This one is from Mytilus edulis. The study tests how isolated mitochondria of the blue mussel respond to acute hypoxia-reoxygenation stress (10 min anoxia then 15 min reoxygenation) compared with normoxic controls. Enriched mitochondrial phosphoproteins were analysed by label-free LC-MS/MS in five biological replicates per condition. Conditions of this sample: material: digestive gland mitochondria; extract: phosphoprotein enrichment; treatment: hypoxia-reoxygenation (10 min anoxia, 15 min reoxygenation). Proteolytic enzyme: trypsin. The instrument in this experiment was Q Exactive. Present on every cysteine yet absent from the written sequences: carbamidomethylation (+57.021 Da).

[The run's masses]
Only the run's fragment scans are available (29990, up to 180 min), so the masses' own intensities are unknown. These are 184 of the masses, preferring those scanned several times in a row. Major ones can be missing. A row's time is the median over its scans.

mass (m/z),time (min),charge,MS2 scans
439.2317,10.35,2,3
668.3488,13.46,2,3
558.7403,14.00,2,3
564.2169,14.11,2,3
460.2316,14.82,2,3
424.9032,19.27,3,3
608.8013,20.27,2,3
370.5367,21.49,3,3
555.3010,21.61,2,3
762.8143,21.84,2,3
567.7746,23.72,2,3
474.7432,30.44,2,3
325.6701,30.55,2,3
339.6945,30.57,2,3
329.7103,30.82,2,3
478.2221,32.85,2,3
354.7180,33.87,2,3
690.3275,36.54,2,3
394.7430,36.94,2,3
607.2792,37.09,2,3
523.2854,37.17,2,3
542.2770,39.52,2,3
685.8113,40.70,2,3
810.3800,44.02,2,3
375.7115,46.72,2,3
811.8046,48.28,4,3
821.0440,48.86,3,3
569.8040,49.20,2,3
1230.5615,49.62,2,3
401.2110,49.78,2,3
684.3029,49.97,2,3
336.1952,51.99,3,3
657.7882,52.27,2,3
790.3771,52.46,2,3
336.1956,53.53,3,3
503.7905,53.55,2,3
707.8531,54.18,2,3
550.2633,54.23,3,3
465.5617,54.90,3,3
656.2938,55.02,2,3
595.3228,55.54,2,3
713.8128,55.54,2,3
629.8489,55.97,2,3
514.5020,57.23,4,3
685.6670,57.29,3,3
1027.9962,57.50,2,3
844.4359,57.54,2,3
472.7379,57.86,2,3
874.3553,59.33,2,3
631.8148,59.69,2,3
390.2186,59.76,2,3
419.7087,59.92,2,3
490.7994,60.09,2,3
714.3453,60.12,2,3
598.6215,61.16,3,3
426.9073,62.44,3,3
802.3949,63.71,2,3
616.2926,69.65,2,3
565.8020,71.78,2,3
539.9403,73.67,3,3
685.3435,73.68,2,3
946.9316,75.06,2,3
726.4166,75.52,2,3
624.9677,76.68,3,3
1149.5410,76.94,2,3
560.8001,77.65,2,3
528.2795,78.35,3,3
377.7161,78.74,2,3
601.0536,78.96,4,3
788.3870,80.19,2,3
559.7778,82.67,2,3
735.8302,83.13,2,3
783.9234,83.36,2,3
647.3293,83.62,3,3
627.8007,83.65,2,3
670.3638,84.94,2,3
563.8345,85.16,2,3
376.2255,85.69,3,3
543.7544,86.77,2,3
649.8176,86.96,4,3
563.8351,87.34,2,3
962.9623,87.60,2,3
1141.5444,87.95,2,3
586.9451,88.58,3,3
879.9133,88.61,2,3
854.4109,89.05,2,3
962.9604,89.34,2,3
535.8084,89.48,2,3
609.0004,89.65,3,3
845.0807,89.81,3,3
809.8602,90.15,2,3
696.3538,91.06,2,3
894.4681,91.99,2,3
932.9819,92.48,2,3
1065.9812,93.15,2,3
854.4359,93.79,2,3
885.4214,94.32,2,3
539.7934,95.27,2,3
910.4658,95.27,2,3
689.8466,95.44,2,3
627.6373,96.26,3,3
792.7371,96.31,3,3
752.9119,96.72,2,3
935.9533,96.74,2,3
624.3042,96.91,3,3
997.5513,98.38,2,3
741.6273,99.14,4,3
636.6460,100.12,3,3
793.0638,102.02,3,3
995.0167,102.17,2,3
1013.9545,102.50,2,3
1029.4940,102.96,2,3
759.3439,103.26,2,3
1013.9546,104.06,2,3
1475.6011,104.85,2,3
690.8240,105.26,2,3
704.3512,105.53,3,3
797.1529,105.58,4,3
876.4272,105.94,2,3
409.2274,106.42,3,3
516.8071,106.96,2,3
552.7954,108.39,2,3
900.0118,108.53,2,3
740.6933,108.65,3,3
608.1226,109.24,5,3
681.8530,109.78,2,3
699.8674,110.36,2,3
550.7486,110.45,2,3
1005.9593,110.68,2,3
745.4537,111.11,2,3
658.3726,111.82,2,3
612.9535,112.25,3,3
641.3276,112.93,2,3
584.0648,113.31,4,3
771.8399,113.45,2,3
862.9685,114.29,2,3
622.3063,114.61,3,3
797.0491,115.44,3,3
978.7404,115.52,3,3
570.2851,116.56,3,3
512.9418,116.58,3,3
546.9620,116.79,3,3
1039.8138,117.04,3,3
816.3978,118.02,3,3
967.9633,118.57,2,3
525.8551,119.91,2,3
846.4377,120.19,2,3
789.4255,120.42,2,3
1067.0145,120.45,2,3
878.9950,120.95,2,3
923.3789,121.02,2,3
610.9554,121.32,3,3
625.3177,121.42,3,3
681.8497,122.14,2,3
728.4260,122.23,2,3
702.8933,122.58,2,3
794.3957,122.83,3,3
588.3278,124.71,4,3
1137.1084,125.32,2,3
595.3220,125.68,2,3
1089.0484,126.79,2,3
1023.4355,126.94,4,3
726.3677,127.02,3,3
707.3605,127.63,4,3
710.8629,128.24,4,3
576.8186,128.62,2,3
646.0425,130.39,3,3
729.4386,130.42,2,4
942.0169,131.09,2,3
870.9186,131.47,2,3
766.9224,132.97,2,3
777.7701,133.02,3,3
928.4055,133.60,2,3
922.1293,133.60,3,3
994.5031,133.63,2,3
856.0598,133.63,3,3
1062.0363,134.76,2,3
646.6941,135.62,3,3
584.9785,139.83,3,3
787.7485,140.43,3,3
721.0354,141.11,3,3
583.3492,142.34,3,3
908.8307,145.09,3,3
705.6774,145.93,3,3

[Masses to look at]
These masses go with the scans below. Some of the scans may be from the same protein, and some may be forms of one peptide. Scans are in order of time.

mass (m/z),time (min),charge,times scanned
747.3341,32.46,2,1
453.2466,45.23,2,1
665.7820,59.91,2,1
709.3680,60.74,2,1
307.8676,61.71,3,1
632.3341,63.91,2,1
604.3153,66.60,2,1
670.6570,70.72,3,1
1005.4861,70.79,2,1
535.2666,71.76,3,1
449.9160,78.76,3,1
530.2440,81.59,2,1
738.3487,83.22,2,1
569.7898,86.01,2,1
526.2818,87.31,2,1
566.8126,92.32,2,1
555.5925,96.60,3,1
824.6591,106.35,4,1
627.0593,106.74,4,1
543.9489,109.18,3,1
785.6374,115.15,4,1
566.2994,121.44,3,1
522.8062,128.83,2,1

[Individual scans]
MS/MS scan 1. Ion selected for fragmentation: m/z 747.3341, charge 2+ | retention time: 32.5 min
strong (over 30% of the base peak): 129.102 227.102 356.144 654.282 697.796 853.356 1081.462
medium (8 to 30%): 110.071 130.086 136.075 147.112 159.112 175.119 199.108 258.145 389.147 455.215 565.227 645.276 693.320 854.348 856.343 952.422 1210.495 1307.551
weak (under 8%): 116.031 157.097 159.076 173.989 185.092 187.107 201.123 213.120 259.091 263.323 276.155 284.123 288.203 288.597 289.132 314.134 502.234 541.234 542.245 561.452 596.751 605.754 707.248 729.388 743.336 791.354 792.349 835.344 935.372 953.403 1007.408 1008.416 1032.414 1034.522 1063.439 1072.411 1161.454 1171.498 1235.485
Assignment: VSPEEVCKCEEK
Match probability: 99%
Matched peaks: 129.102 -> y1-H2O, 130.086 -> y1-NH3, 147.112 -> y1, 157.097 -> internal SP-CO, 159.112 -> a2, 185.092 -> internal SP, 187.107 -> b2, 199.108 -> internal PE-CO, 227.102 -> internal PE, 258.145 -> y2-H2O, 259.091 -> internal EE, 276.155 -> y2, 289.132 -> internal CK, 314.134 -> internal SPE, 356.144 -> internal PEE, 389.147 -> internal EVC, 455.215 -> internal PEEV, 541.234 -> y8^2, 542.245 -> b5, 565.227 -> y4, 596.751 -> y9-H2O^2, 605.754 -> y9^2, 645.276 -> y10-H2O^2, 654.282 -> y10^2, 693.320 -> y5, 697.796 -> y11^2, 743.336 -> internal PEEVCK, 835.344 -> y6-H2O, 853.356 -> y6, 952.422 -> y7, 1063.439 -> y8-H2O, 1081.462 -> y8, 1210.495 -> y9, 1307.551 -> y10

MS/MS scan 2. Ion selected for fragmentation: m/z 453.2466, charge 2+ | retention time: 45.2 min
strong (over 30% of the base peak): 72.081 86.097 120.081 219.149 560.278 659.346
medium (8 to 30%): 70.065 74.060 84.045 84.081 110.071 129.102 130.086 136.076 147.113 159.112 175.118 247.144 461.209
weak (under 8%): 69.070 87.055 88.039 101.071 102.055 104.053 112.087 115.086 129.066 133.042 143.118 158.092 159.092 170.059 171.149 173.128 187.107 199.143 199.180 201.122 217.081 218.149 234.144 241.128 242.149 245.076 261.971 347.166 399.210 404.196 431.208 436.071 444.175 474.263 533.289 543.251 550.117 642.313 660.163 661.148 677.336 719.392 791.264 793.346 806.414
Assignment: VFVVNGDR
Match probability: 99%
Matched peaks: 72.081 -> V immonium, 87.055 -> N immonium, 88.039 -> D immonium, 112.087 -> R-NH3 immonium, 120.081 -> F immonium, 158.092 -> y1-NH3, 171.149 -> internal VV-CO, 175.118 -> y1, 199.143 -> internal VV, 219.149 -> a2, 247.144 -> b2, 347.166 -> y3, 461.209 -> y4, 543.251 -> y5-NH3, 560.278 -> y5, 642.313 -> y6-NH3, 659.346 -> y6, 806.414 -> y7

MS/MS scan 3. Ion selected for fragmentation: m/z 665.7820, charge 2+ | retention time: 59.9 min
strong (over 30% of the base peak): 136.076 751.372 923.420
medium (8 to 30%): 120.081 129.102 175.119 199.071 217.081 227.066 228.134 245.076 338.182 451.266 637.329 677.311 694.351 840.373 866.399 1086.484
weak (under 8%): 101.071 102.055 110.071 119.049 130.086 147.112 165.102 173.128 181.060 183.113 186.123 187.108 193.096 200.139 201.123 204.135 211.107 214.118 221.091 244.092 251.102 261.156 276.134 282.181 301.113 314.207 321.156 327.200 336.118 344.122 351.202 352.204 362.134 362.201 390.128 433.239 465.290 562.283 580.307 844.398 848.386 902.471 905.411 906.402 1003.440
Assignment: EDYGN(+0.98)GGGEIYR
Match probability: 99%
Matched peaks: 102.055 -> a1, 136.076 -> Y immonium, 175.119 -> y1, 193.096 -> internal YG-CO, 217.081 -> a2, 221.091 -> internal YG, 227.066 -> b2-H2O, 244.092 -> internal GGE, 245.076 -> b2, 301.113 -> internal GGGE, 321.156 -> y2-NH3, 336.118 -> internal DYG, 338.182 -> y2, 390.128 -> b3-H2O, 451.266 -> y3, 580.307 -> y4, 637.329 -> y5, 694.351 -> y6, 751.372 -> y7, 848.386 -> y8-H2O, 866.399 -> y8, 905.411 -> y9-H2O, 906.402 -> y9-NH3, 923.420 -> y9, 1086.484 -> y10

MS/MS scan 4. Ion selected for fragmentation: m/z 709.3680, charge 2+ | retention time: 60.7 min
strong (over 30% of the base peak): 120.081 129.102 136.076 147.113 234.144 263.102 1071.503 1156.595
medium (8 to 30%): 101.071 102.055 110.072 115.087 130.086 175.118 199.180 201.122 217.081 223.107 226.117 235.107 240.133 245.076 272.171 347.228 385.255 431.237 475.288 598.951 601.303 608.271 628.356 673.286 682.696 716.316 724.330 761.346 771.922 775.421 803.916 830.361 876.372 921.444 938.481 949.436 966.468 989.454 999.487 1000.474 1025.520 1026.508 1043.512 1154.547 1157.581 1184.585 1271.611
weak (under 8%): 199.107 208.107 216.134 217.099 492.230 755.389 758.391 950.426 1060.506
Assignment: TDRIDDNLGAISK
Match probability: 99%
Matched peaks: 129.102 -> y1-H2O, 130.086 -> y1-NH3, 147.113 -> y1, 216.134 -> y2-H2O, 217.081 -> b2, 234.144 -> y2, 347.228 -> y3, 475.288 -> y5, 716.316 -> b6, 830.361 -> b7, 1000.474 -> b9, 1043.512 -> a10, 1071.503 -> b10, 1156.595 -> a11, 1184.585 -> b11, 1271.611 -> b12

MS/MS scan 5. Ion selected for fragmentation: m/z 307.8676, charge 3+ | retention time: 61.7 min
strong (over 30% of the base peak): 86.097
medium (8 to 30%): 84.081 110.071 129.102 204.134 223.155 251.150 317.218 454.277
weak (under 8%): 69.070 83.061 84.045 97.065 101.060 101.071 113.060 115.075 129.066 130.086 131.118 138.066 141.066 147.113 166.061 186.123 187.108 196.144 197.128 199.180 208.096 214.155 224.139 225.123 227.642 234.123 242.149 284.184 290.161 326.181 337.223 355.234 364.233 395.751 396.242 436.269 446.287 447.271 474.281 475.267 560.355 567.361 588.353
Assignment: LQLLHIGK
Match probability: 95%
Matched peaks: 84.045 -> Q-NH3 immonium, 84.081 -> K-NH3 immonium, 86.097 -> L/I immonium, 101.071 -> Q immonium, 110.071 -> H immonium, 129.102 -> y1-H2O, 130.086 -> y1-NH3, 147.113 -> y1, 186.123 -> y2-H2O, 187.108 -> y2-NH3, 204.134 -> y2, 214.155 -> a2, 223.155 -> internal LH-CO, 224.139 -> b2-H2O, 225.123 -> b2-NH3, 227.642 -> y4^2, 242.149 -> b2, 251.150 -> internal LH, 284.184 -> y5^2, 317.218 -> y3, 337.223 -> b3-H2O, 355.234 -> b3, 364.233 -> internal LLH, 396.242 -> y7-NH3^2, 436.269 -> y4-H2O, 454.277 -> y4, 567.361 -> y5, 588.353 -> b5-NH3

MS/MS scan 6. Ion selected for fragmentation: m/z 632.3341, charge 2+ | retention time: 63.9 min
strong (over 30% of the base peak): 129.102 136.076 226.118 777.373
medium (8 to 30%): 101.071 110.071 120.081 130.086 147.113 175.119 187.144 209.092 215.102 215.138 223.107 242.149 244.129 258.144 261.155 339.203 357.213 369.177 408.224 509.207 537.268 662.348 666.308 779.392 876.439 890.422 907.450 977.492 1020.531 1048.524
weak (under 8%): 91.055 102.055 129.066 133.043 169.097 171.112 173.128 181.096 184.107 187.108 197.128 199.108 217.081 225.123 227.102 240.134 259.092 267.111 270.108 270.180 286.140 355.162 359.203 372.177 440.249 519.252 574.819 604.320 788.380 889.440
Assignment: DKLQLEEFNK
Match probability: 99%
Matched peaks: 101.071 -> Q immonium, 102.055 -> E immonium, 120.081 -> F immonium, 129.102 -> y1-H2O, 130.086 -> y1-NH3, 147.113 -> y1, 226.118 -> b2-H2O, 227.102 -> b2-NH3, 244.129 -> b2, 261.155 -> y2, 339.203 -> b3-H2O, 357.213 -> b3, 372.177 -> internal LEE, 408.224 -> y3, 519.252 -> y4-H2O, 537.268 -> y4, 574.819 -> y9^2, 666.308 -> y5, 779.392 -> y6, 889.440 -> y7-H2O, 890.422 -> y7-NH3, 907.450 -> y7, 1020.531 -> y8

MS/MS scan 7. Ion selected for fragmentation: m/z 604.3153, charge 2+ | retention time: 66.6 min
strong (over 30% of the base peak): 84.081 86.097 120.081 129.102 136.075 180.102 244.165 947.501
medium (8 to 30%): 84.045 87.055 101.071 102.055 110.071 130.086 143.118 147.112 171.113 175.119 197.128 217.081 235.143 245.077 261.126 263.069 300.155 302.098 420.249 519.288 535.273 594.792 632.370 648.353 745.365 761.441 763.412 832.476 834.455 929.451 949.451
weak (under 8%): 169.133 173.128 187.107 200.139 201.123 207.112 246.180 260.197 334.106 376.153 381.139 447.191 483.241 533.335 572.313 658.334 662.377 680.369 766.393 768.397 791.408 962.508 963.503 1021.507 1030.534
Assignment: LM(+15.99)DALIDSSVK
Match probability: 99%
Matched peaks: 84.081 -> K-NH3 immonium, 86.097 -> L/I immonium, 129.102 -> y1-H2O, 130.086 -> y1-NH3, 147.112 -> y1, 197.128 -> b2-CH4SO, 246.180 -> y2, 261.126 -> b2, 300.155 -> internal DAL, 334.106 -> internal M(+15.99)DA, 376.153 -> b3, 420.249 -> y4, 447.191 -> b4, 535.273 -> y5, 572.313 -> precursor-CH4SO^2, 648.353 -> y6, 761.441 -> y7, 832.476 -> y8, 947.501 -> y9, 1030.534 -> y10-CH4SO

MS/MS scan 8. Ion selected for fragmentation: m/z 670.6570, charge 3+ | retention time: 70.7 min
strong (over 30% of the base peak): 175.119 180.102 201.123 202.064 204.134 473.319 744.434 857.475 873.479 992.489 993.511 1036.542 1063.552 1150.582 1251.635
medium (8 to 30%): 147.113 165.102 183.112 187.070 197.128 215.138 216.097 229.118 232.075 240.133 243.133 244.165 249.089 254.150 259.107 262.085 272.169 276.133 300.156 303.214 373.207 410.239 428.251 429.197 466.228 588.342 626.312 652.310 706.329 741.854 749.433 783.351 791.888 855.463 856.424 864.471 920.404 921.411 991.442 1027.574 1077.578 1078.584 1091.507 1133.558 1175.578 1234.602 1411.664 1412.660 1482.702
Assignment: ADIEVACTNYEGVDAVKR
Match probability: 99%
Matched peaks: 175.119 -> y1, 187.070 -> b2, 201.123 -> internal DI-CO, 215.138 -> internal IE-CO, 216.097 -> internal TN, 229.118 -> internal DI, 232.075 -> internal AC, 243.133 -> internal IE, 262.085 -> internal CT, 300.156 -> b3, 303.214 -> y2, 429.197 -> b4, 473.319 -> y4, 588.342 -> y5, 626.312 -> y11^2, 706.329 -> y12^2, 741.854 -> y13^2, 744.434 -> y7, 855.463 -> y8-H2O, 873.479 -> y8, 1036.542 -> y9, 1133.558 -> y10-NH3, 1150.582 -> y10, 1234.602 -> y11-NH3, 1251.635 -> y11, 1411.664 -> y12, 1412.660 -> y12 13C, 1482.702 -> y13
Looks chimeric with: M(+15.99)TVAHMWFDGK (2+, m/z 669.80): 147.113 -> y1, 204.134 -> y2, 249.089 -> b2, 466.228 -> y4, 652.310 -> y5, 783.351 -> y6, 920.404 -> y7, 991.442 -> y8

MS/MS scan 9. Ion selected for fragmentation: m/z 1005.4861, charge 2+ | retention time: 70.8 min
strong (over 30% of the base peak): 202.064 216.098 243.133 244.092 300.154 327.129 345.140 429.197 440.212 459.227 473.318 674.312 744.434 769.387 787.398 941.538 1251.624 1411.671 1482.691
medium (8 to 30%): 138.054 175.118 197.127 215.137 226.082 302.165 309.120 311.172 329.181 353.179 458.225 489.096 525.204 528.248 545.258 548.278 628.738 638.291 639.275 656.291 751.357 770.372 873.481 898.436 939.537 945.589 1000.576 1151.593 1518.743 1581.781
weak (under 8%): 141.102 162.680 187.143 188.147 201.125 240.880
Same neutral mass as scan 8, at another charge and at about the same time. Shared peaks include scan 8's b4, y1, y4, y7, y8, y11, y12 and y13.
Assignment: ADIEVACTNYEGVDAVKR
Match probability: 99%
Matched peaks: 175.118 -> y1, 300.154 -> b3, 429.197 -> b4, 473.318 -> y4, 744.434 -> y7, 873.481 -> y8, 1251.624 -> y11, 1411.671 -> y12, 1482.691 -> y13, 1581.781 -> y14

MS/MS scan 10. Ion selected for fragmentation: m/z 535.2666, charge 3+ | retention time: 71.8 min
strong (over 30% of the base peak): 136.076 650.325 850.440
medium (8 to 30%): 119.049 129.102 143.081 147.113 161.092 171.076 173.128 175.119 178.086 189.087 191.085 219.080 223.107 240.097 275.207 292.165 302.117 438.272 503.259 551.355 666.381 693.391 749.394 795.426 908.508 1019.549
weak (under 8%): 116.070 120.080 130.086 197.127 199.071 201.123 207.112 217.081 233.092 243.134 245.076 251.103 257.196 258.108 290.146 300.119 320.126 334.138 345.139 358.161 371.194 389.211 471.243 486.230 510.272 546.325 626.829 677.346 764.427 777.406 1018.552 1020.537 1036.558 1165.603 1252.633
Assignment: YSTSEQLEDLYKK
Match probability: 99%
Matched peaks: 129.102 -> y1-H2O, 130.086 -> y1-NH3, 136.076 -> Y immonium, 147.113 -> y1, 161.092 -> internal ST-CO, 171.076 -> internal ST-H2O, 189.087 -> internal ST, 199.071 -> internal SE-H2O, 217.081 -> internal SE, 223.107 -> a2, 233.092 -> b2-H2O, 240.097 -> internal EQ-H2O, 243.134 -> internal LE, 245.076 -> internal ED, 251.103 -> b2, 257.196 -> y2-H2O, 258.108 -> internal EQ, 275.207 -> y2, 292.165 -> internal YK, 334.138 -> b3-H2O, 345.139 -> internal SEQ, 358.161 -> internal LED, 371.194 -> internal EQL, 389.211 -> y6-H2O^2, 438.272 -> y3, 471.243 -> internal LEDL, 510.272 -> y8-NH3^2, 551.355 -> y4, 626.829 -> y10^2, 666.381 -> y5, 677.346 -> y11^2, 777.406 -> y6-H2O, 795.426 -> y6, 908.508 -> y7, 1018.552 -> y8-H2O, 1019.549 -> y8-NH3, 1036.558 -> y8, 1165.603 -> y9, 1252.633 -> y10

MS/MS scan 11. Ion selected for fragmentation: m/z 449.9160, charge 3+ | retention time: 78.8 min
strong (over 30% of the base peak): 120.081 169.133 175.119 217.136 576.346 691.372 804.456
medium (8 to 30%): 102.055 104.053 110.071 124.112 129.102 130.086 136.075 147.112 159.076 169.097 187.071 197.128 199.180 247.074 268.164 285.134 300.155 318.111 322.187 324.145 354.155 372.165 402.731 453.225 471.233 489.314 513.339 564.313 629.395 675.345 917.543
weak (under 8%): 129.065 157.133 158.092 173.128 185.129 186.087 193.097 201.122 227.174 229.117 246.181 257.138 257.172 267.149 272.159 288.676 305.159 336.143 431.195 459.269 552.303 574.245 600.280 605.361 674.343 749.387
Assignment: LMDALIDSSVKR
Match probability: 99%
Matched peaks: 104.053 -> M immonium, 158.092 -> y1-NH3, 175.119 -> y1, 217.136 -> a2, 288.676 -> y5^2, 300.155 -> internal DAL, 318.111 -> internal MDA, 402.731 -> y7^2, 431.195 -> b4, 459.269 -> y8^2, 489.314 -> y4, 552.303 -> y10^2, 576.346 -> y5, 674.343 -> y6-NH3, 691.372 -> y6, 804.456 -> y7, 917.543 -> y8

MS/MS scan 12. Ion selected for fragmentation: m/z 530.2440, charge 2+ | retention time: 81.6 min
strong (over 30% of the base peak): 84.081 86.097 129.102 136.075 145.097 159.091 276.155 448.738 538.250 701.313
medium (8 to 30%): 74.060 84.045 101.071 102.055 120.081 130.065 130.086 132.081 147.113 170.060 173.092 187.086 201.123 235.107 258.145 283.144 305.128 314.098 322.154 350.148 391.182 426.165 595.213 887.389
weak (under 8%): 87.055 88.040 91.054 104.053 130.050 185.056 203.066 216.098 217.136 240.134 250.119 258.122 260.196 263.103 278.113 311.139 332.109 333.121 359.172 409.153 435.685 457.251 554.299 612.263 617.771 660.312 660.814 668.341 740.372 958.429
Assignment: TAWYFDEK
Match probability: 99%
Matched peaks: 74.060 -> a1, 84.045 -> E-H2O immonium, 84.081 -> K-NH3 immonium, 88.040 -> D immonium, 102.055 -> E immonium, 120.081 -> F immonium, 129.102 -> y1-H2O, 130.086 -> y1-NH3, 136.075 -> Y immonium, 145.097 -> a2, 147.113 -> y1, 159.091 -> W immonium, 173.092 -> b2, 235.107 -> internal FD-CO, 258.122 -> internal AW, 258.145 -> y2-H2O, 263.103 -> internal FD, 276.155 -> y2, 283.144 -> internal YF-CO, 311.139 -> internal YF, 322.154 -> internal WY-CO, 350.148 -> internal WY, 359.172 -> b3, 391.182 -> y3, 426.165 -> internal YFD, 435.685 -> y6-NH3^2, 538.250 -> y4, 701.313 -> y5, 887.389 -> y6, 958.429 -> y7

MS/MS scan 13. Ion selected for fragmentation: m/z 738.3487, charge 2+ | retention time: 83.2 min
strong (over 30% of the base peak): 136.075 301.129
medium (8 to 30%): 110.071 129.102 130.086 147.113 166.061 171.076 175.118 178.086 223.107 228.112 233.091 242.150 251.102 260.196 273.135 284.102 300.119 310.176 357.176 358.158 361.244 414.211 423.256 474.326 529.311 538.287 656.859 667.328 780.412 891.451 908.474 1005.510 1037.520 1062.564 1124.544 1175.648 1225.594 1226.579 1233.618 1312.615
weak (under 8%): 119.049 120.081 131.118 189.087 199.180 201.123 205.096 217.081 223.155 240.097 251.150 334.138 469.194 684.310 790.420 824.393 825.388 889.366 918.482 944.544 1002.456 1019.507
Against scan 10, the neutral mass is about 128.10 Da lighter. Recurring here: scan 10's b2 and y1. Moved by the same mass: scan 10's y3 to 310.176 (y2 here), y4 to 423.256 (y3 here), y5 to 538.287 (y4 here), y6 to 667.328 (y5 here), y7 to 780.412 (y6 here).
Assignment: YSTSEQLEDLYK
Match probability: 99%
Matched peaks: 129.102 -> y1-H2O, 130.086 -> y1-NH3, 136.075 -> Y immonium, 147.113 -> y1, 171.076 -> internal ST-H2O, 189.087 -> internal ST, 217.081 -> internal SE, 223.107 -> a2, 233.091 -> b2-H2O, 251.102 -> b2, 310.176 -> y2, 334.138 -> b3-H2O, 358.158 -> internal LED, 423.256 -> y3, 538.287 -> y4, 667.328 -> y5, 780.412 -> y6, 891.451 -> y7-NH3, 908.474 -> y7, 1019.507 -> y8-H2O, 1037.520 -> y8, 1124.544 -> y9, 1225.594 -> y10, 1312.615 -> y11
Looks chimeric with: LQDISQNFPSVAR (2+, m/z 737.89): 175.118 -> y1, 242.150 -> b2, 357.176 -> b3, 529.311 -> y5, 790.420 -> y7, 918.482 -> y8, 1005.510 -> y9, 1233.618 -> y11

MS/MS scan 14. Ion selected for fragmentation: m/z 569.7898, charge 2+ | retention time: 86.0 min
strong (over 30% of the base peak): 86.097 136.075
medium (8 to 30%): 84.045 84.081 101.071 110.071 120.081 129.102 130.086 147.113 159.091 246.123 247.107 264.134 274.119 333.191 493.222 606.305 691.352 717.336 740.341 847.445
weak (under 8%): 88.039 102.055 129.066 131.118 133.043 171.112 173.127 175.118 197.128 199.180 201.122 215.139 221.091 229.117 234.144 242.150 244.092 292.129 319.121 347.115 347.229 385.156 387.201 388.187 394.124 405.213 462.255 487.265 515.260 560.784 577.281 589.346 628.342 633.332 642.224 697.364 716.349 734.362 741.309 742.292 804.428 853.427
Assignment: QYLQICWK
Match probability: 99%
Matched peaks: 84.045 -> Q-NH3 immonium, 84.081 -> K-NH3 immonium, 86.097 -> L/I immonium, 101.071 -> a1, 129.102 -> y1-H2O, 130.086 -> y1-NH3, 133.043 -> C(cam) immonium, 136.075 -> Y immonium, 147.113 -> y1, 159.091 -> W immonium, 242.150 -> internal LQ, 264.134 -> a2, 274.119 -> b2-H2O, 292.129 -> b2, 319.121 -> internal CW-CO, 333.191 -> y2, 347.115 -> internal CW, 387.201 -> b3-H2O, 388.187 -> b3-NH3, 405.213 -> b3, 493.222 -> y3, 515.260 -> b4-H2O, 560.784 -> precursor-H2O^2, 606.305 -> y4, 628.342 -> b5-H2O, 717.336 -> y5-NH3, 734.362 -> y5, 847.445 -> y6
Looks chimeric with: DNGM(+15.99)HAVIIYDDLSK (3+, m/z 569.61): 234.144 -> y2, 347.229 -> y3, 462.255 -> y4, 577.281 -> y5, 642.224 -> b6, 740.341 -> y6, 853.427 -> y7

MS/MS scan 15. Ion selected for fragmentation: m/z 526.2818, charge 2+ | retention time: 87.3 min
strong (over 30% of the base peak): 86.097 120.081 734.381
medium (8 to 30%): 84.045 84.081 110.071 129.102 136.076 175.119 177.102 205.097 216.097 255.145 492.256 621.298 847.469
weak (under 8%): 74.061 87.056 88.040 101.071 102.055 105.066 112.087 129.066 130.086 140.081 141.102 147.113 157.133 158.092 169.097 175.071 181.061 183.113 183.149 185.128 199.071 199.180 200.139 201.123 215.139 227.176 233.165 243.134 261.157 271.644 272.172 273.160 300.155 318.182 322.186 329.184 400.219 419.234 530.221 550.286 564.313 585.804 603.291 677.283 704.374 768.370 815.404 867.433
Assignment: GFILEGYPR
Match probability: 90%
Matched peaks: 84.045 -> E-H2O immonium, 86.097 -> L/I immonium, 102.055 -> E immonium, 112.087 -> R-NH3 immonium, 120.081 -> F immonium, 136.076 -> Y immonium, 158.092 -> y1-NH3, 175.119 -> y1, 177.102 -> a2, 199.180 -> internal IL-CO, 205.097 -> b2, 215.139 -> internal LE-CO, 227.176 -> internal IL, 233.165 -> internal FI-CO, 243.134 -> internal LE, 255.145 -> y2-NH3, 261.157 -> internal FI, 272.172 -> y2, 300.155 -> internal LEG, 318.182 -> b3, 492.256 -> y4, 603.291 -> y5-H2O, 621.298 -> y5, 734.381 -> y6, 847.469 -> y7

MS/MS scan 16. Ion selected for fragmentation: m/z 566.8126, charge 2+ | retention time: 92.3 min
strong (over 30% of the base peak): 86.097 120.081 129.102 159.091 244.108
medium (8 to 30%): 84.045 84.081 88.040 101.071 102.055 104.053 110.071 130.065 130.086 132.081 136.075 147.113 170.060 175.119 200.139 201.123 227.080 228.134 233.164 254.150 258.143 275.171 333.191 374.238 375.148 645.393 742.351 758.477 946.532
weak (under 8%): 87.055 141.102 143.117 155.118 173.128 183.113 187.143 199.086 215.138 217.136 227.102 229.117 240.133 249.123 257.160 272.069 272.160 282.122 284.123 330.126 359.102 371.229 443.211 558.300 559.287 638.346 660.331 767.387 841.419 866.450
Assignment: WGMIGTLVQK
Match probability: 99%
Matched peaks: 84.045 -> Q-NH3 immonium, 84.081 -> K-NH3 immonium, 86.097 -> L/I immonium, 101.071 -> Q immonium, 104.053 -> M immonium, 129.102 -> y1-H2O, 130.086 -> y1-NH3, 147.113 -> y1, 159.091 -> W immonium, 244.108 -> b2, 254.150 -> internal IGT-H2O, 257.160 -> y2-H2O, 258.143 -> y2-NH3, 272.160 -> internal IGT, 275.171 -> y2, 371.229 -> y7-NH3^2, 374.238 -> y3, 375.148 -> b3, 558.300 -> precursor-NH3^2, 645.393 -> y6, 758.477 -> y7, 946.532 -> y9

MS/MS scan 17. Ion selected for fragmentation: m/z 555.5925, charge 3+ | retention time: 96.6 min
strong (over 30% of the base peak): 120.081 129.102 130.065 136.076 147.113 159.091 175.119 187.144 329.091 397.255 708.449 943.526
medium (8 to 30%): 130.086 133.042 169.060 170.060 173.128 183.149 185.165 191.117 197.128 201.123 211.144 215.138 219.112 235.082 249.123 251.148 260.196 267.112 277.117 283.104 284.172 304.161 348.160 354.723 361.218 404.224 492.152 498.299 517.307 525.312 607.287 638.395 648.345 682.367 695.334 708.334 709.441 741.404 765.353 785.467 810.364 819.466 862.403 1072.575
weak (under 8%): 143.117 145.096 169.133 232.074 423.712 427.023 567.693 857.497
Assignment: EGCYMWEPLTLHK selected as M+1
Match probability: 90%
Matched peaks: 129.102 -> y1-H2O, 130.086 -> y1-NH3, 133.042 -> C(cam) immonium, 136.076 -> Y immonium, 147.113 -> y1, 159.091 -> W immonium, 169.060 -> b2-H2O, 284.172 -> y2, 329.091 -> b3-H2O, 354.723 -> y6^2, 397.255 -> y3, 492.152 -> b4-H2O, 498.299 -> y4, 819.466 -> y7-H2O

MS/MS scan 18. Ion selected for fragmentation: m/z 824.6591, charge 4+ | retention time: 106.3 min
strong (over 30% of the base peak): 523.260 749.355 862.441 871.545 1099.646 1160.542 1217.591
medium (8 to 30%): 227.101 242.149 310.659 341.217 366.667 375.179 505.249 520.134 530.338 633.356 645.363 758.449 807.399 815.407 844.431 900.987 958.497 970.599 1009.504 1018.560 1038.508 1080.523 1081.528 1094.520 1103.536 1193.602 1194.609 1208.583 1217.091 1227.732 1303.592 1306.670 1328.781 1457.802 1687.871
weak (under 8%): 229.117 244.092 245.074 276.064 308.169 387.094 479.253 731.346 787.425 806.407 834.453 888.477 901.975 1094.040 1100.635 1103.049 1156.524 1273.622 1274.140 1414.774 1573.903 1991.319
Assignment: HAVTNPEILDECDIDDETKEVLIDNIKR selected as M+1
Match probability: 99%
Matched peaks: 227.101 -> internal PE, 229.117 -> internal LD, 245.074 -> internal DE, 276.064 -> internal CD, 308.169 -> b3, 310.659 -> b6^2, 366.667 -> b7-NH3^2, 375.179 -> b7^2, 479.253 -> b9-H2O^2, 505.249 -> b5-H2O, 520.134 -> internal DECD, 523.260 -> b5, 530.338 -> y4, 645.363 -> y5, 731.346 -> b7-H2O, 749.355 -> b7, 758.449 -> y6, 844.431 -> y14^2, 862.441 -> b8, 871.545 -> y7, 900.987 -> y15^2, 958.497 -> y16^2, 970.599 -> y8, 1038.508 -> y17^2, 1094.040 -> y18-H2O^2, 1094.520 -> y18-NH3^2, 1099.646 -> y9, 1103.049 -> y18^2, 1160.542 -> y19^2, 1208.583 -> y20-NH3^2, 1217.091 -> y20^2, 1217.591 -> y20^2 13C, 1227.732 -> y10, 1273.622 -> y21^2, 1328.781 -> y11, 1457.802 -> y12, 1687.871 -> y14

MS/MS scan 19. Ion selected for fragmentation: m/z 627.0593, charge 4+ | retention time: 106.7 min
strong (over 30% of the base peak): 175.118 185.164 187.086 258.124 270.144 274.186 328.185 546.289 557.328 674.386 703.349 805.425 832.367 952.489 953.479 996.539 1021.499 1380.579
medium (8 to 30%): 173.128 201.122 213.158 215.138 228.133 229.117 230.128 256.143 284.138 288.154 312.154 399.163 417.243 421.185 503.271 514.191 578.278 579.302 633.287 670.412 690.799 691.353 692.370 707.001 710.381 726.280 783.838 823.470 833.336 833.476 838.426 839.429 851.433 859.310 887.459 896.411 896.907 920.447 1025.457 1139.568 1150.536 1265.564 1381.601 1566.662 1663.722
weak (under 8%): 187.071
Assignment: SSIVLDVKPWDDETDMKELER
Match probability: 99%
Matched peaks: 175.118 -> y1, 270.144 -> b3-H2O, 288.154 -> b3, 328.185 -> internal VLD, 399.163 -> internal PWD, 417.243 -> y3, 514.191 -> internal PWDD, 546.289 -> y4, 633.287 -> y10^2, 674.386 -> y5, 690.799 -> y11^2, 707.001 -> y17^3, 783.838 -> y12^2, 805.425 -> y6, 832.367 -> y13^2, 896.411 -> y14^2, 896.907 -> y14^2 13C, 920.447 -> y7, 1021.499 -> y8, 1150.536 -> y9, 1265.564 -> y10, 1380.579 -> y11, 1566.662 -> y12, 1663.722 -> y13

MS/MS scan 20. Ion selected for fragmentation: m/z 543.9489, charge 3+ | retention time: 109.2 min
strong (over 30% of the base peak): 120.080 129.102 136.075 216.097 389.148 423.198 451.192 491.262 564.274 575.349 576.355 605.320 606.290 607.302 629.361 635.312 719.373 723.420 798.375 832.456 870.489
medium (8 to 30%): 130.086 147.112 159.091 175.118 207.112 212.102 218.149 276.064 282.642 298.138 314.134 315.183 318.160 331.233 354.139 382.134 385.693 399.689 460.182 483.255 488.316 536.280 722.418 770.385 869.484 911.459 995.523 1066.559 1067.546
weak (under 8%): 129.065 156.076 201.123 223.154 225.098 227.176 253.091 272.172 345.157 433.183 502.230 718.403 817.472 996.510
Assignment: PTDHIAYLIDCLAK
Match probability: 99%
Matched peaks: 129.102 -> y1-H2O, 130.086 -> y1-NH3, 136.075 -> Y immonium, 147.112 -> y1, 201.123 -> y2-NH3, 218.149 -> y2, 225.098 -> internal DH-CO, 227.176 -> internal LI, 253.091 -> internal DH, 276.064 -> internal DC, 282.642 -> b5^2, 314.134 -> b3, 318.160 -> b6^2, 331.233 -> y3, 345.157 -> internal CLA, 354.139 -> internal TDH, 389.148 -> internal IDC, 399.689 -> b7^2, 423.198 -> a4, 433.183 -> b4-H2O, 451.192 -> b4, 460.182 -> internal DCLA, 491.262 -> y4, 502.230 -> internal LIDC, 536.280 -> a5, 564.274 -> b5, 606.290 -> y5, 635.312 -> b6, 719.373 -> y6, 770.385 -> a7, 798.375 -> b7, 832.456 -> y7, 911.459 -> b8, 995.523 -> y8, 1066.559 -> y9

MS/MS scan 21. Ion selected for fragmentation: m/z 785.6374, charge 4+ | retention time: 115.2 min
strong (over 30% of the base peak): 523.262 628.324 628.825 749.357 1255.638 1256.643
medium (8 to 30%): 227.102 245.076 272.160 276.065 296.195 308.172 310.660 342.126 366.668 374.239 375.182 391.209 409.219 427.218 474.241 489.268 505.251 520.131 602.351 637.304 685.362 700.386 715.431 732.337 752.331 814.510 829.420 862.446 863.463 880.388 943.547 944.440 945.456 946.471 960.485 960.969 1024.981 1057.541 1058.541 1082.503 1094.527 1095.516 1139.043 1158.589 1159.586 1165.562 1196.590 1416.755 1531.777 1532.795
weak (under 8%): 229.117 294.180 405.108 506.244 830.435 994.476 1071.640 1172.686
Assignment: HAVTNPEILDECDIDDETKEVLIDNIK selected as M+1
Match probability: 99%
Matched peaks: 227.102 -> internal PE, 229.117 -> internal LD, 245.076 -> internal DE, 272.160 -> internal AVT, 276.065 -> internal CD, 308.172 -> b3, 310.660 -> b6^2, 366.668 -> b7-NH3^2, 374.239 -> y3, 375.182 -> b7^2, 391.209 -> b4-H2O, 405.108 -> internal DEC, 409.219 -> b4, 489.268 -> y4, 505.251 -> b5-H2O, 520.131 -> internal DECD, 523.262 -> b5, 602.351 -> y5, 715.431 -> y6, 732.337 -> b7-NH3, 749.357 -> b7, 814.510 -> y7, 862.446 -> b8, 943.547 -> y8, 1024.981 -> y17^2, 1071.640 -> y9, 1082.503 -> y18^2, 1139.043 -> y19^2, 1172.686 -> y10, 1416.755 -> y12, 1531.777 -> y13

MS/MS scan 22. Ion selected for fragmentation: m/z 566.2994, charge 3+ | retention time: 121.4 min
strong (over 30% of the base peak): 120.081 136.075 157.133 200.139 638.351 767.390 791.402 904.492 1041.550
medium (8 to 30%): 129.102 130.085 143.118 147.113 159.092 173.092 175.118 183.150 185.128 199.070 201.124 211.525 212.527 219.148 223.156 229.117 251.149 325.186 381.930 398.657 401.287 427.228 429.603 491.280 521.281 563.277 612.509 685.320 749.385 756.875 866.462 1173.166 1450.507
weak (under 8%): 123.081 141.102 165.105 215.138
Assignment: LAEGWVHLSMGDILR
Match probability: 90%
Matched peaks: 157.133 -> a2, 159.092 -> W immonium, 175.118 -> y1, 185.128 -> b2, 401.287 -> y3, 521.281 -> y9^2, 756.875 -> y13^2, 791.402 -> y7, 904.492 -> y8, 1041.550 -> y9

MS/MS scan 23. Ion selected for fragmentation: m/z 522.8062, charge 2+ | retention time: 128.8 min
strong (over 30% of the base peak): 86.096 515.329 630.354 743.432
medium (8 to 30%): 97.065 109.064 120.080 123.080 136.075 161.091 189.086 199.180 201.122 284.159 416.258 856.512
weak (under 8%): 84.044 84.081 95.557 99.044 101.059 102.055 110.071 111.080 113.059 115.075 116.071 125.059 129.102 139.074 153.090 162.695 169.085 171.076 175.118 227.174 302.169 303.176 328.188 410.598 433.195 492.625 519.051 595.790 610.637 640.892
Assignment: TSLLDVLAGR
Match probability: 99%
Matched peaks: 86.096 -> L/I immonium, 161.091 -> a2, 171.076 -> b2-H2O, 175.118 -> y1, 189.086 -> b2, 199.180 -> internal LL-CO, 201.122 -> internal SL, 227.174 -> internal LL, 284.159 -> b3-H2O, 302.169 -> b3, 303.176 -> y3, 328.188 -> internal LDV, 416.258 -> y4, 515.329 -> y5, 630.354 -> y6, 743.432 -> y7, 856.512 -> y8

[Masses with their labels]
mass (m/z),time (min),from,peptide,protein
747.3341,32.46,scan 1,VSPEEVCKCEEK,Eukaryotic translation initiation factor 2 subunit 1 (A0A8S3TTB9)
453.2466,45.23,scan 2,VFVVNGDR,Adk (A0A8S3S612)
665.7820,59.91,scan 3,EDYGN(+0.98)GGGEIYR,ABCG8 (A0A8S3SLC7)
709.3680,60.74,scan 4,TDRIDDNLGAISK,Adk (A0A8S3S612)
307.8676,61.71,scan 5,LQLLHIGK,ABCG8 (A0A8S3SLC7)
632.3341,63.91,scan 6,DKLQLEEFNK,Adk (A0A8S3S612)
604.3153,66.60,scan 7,LM(+15.99)DALIDSSVK,ABCG8 (A0A8S3SLC7)
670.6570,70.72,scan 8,ADIEVACTNYEGVDAVKR,Eukaryotic translation initiation factor 2 subunit 1 (A0A8S3TTB9)
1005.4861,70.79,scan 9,ADIEVACTNYEGVDAVKR,Eukaryotic translation initiation factor 2 subunit 1 (A0A8S3TTB9)
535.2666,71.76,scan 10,YSTSEQLEDLYKK,Eukaryotic translation initiation factor 2 subunit 1 (A0A8S3TTB9)
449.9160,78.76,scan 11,LMDALIDSSVKR,ABCG8 (A0A8S3SLC7)
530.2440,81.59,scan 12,TAWYFDEK,Eukaryotic translation initiation factor 2 subunit 1 (A0A8S3TTB9)
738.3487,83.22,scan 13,YSTSEQLEDLYK,Eukaryotic translation initiation factor 2 subunit 1 (A0A8S3TTB9)
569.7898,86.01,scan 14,QYLQICWK,ABCG8 (A0A8S3SLC7)
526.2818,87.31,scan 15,GFILEGYPR,Adk (A0A8S3S612)
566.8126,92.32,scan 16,WGMIGTLVQK,Adk (A0A8S3S612)
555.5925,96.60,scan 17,EGCYMWEPLTLHK selected as M+1,KY-like immunoglobulin-like domain-containing protein (A0A8S3PSQ7)
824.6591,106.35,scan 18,HAVTNPEILDECDIDDETKEVLIDNIKR selected as M+1,Eukaryotic translation initiation factor 2 subunit 1 (A0A8S3TTB9)
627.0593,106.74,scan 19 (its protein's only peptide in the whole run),SSIVLDVKPWDDETDMKELER,EEF1D (A0A8S3Q0I9) (rests on one peptide)
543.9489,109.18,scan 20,PTDHIAYLIDCLAK,Adk (A0A8S3S612)
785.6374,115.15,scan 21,HAVTNPEILDECDIDDETKEVLIDNIK selected as M+1,Eukaryotic translation initiation factor 2 subunit 1 (A0A8S3TTB9)
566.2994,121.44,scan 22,LAEGWVHLSMGDILR,Adk (A0A8S3S612)
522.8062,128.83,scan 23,TSLLDVLAGR,ABCG8 (A0A8S3SLC7)

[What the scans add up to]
- Scans 1, 8, 9, 10, 12, 13, 18 and 21: 7 peptides of Eukaryotic translation initiation factor 2 subunit 1 (MEDL_47404, A0A8S3TTB9). These scans cover residues 70-81, 101-121, 134-161 and 172-189 of its 309 residues.
- Scans 2, 4, 6, 15, 16, 20 and 22: 7 peptides of Adk (MEDL_29459, A0A8S3S612). These scans cover residues 31-44, 185-199, 246-254, 293-305, 327-334, 472-481 and 515-524 of its 845 residues.
- Scans 3, 5, 7, 11, 14 and 23: 6 peptides of ABCG8 (MEDL_32609, A0A8S3SLC7). These scans cover residues 99-108, 854-861, 897-904, 1363-1374 and 1385-1396 of its 1398 residues.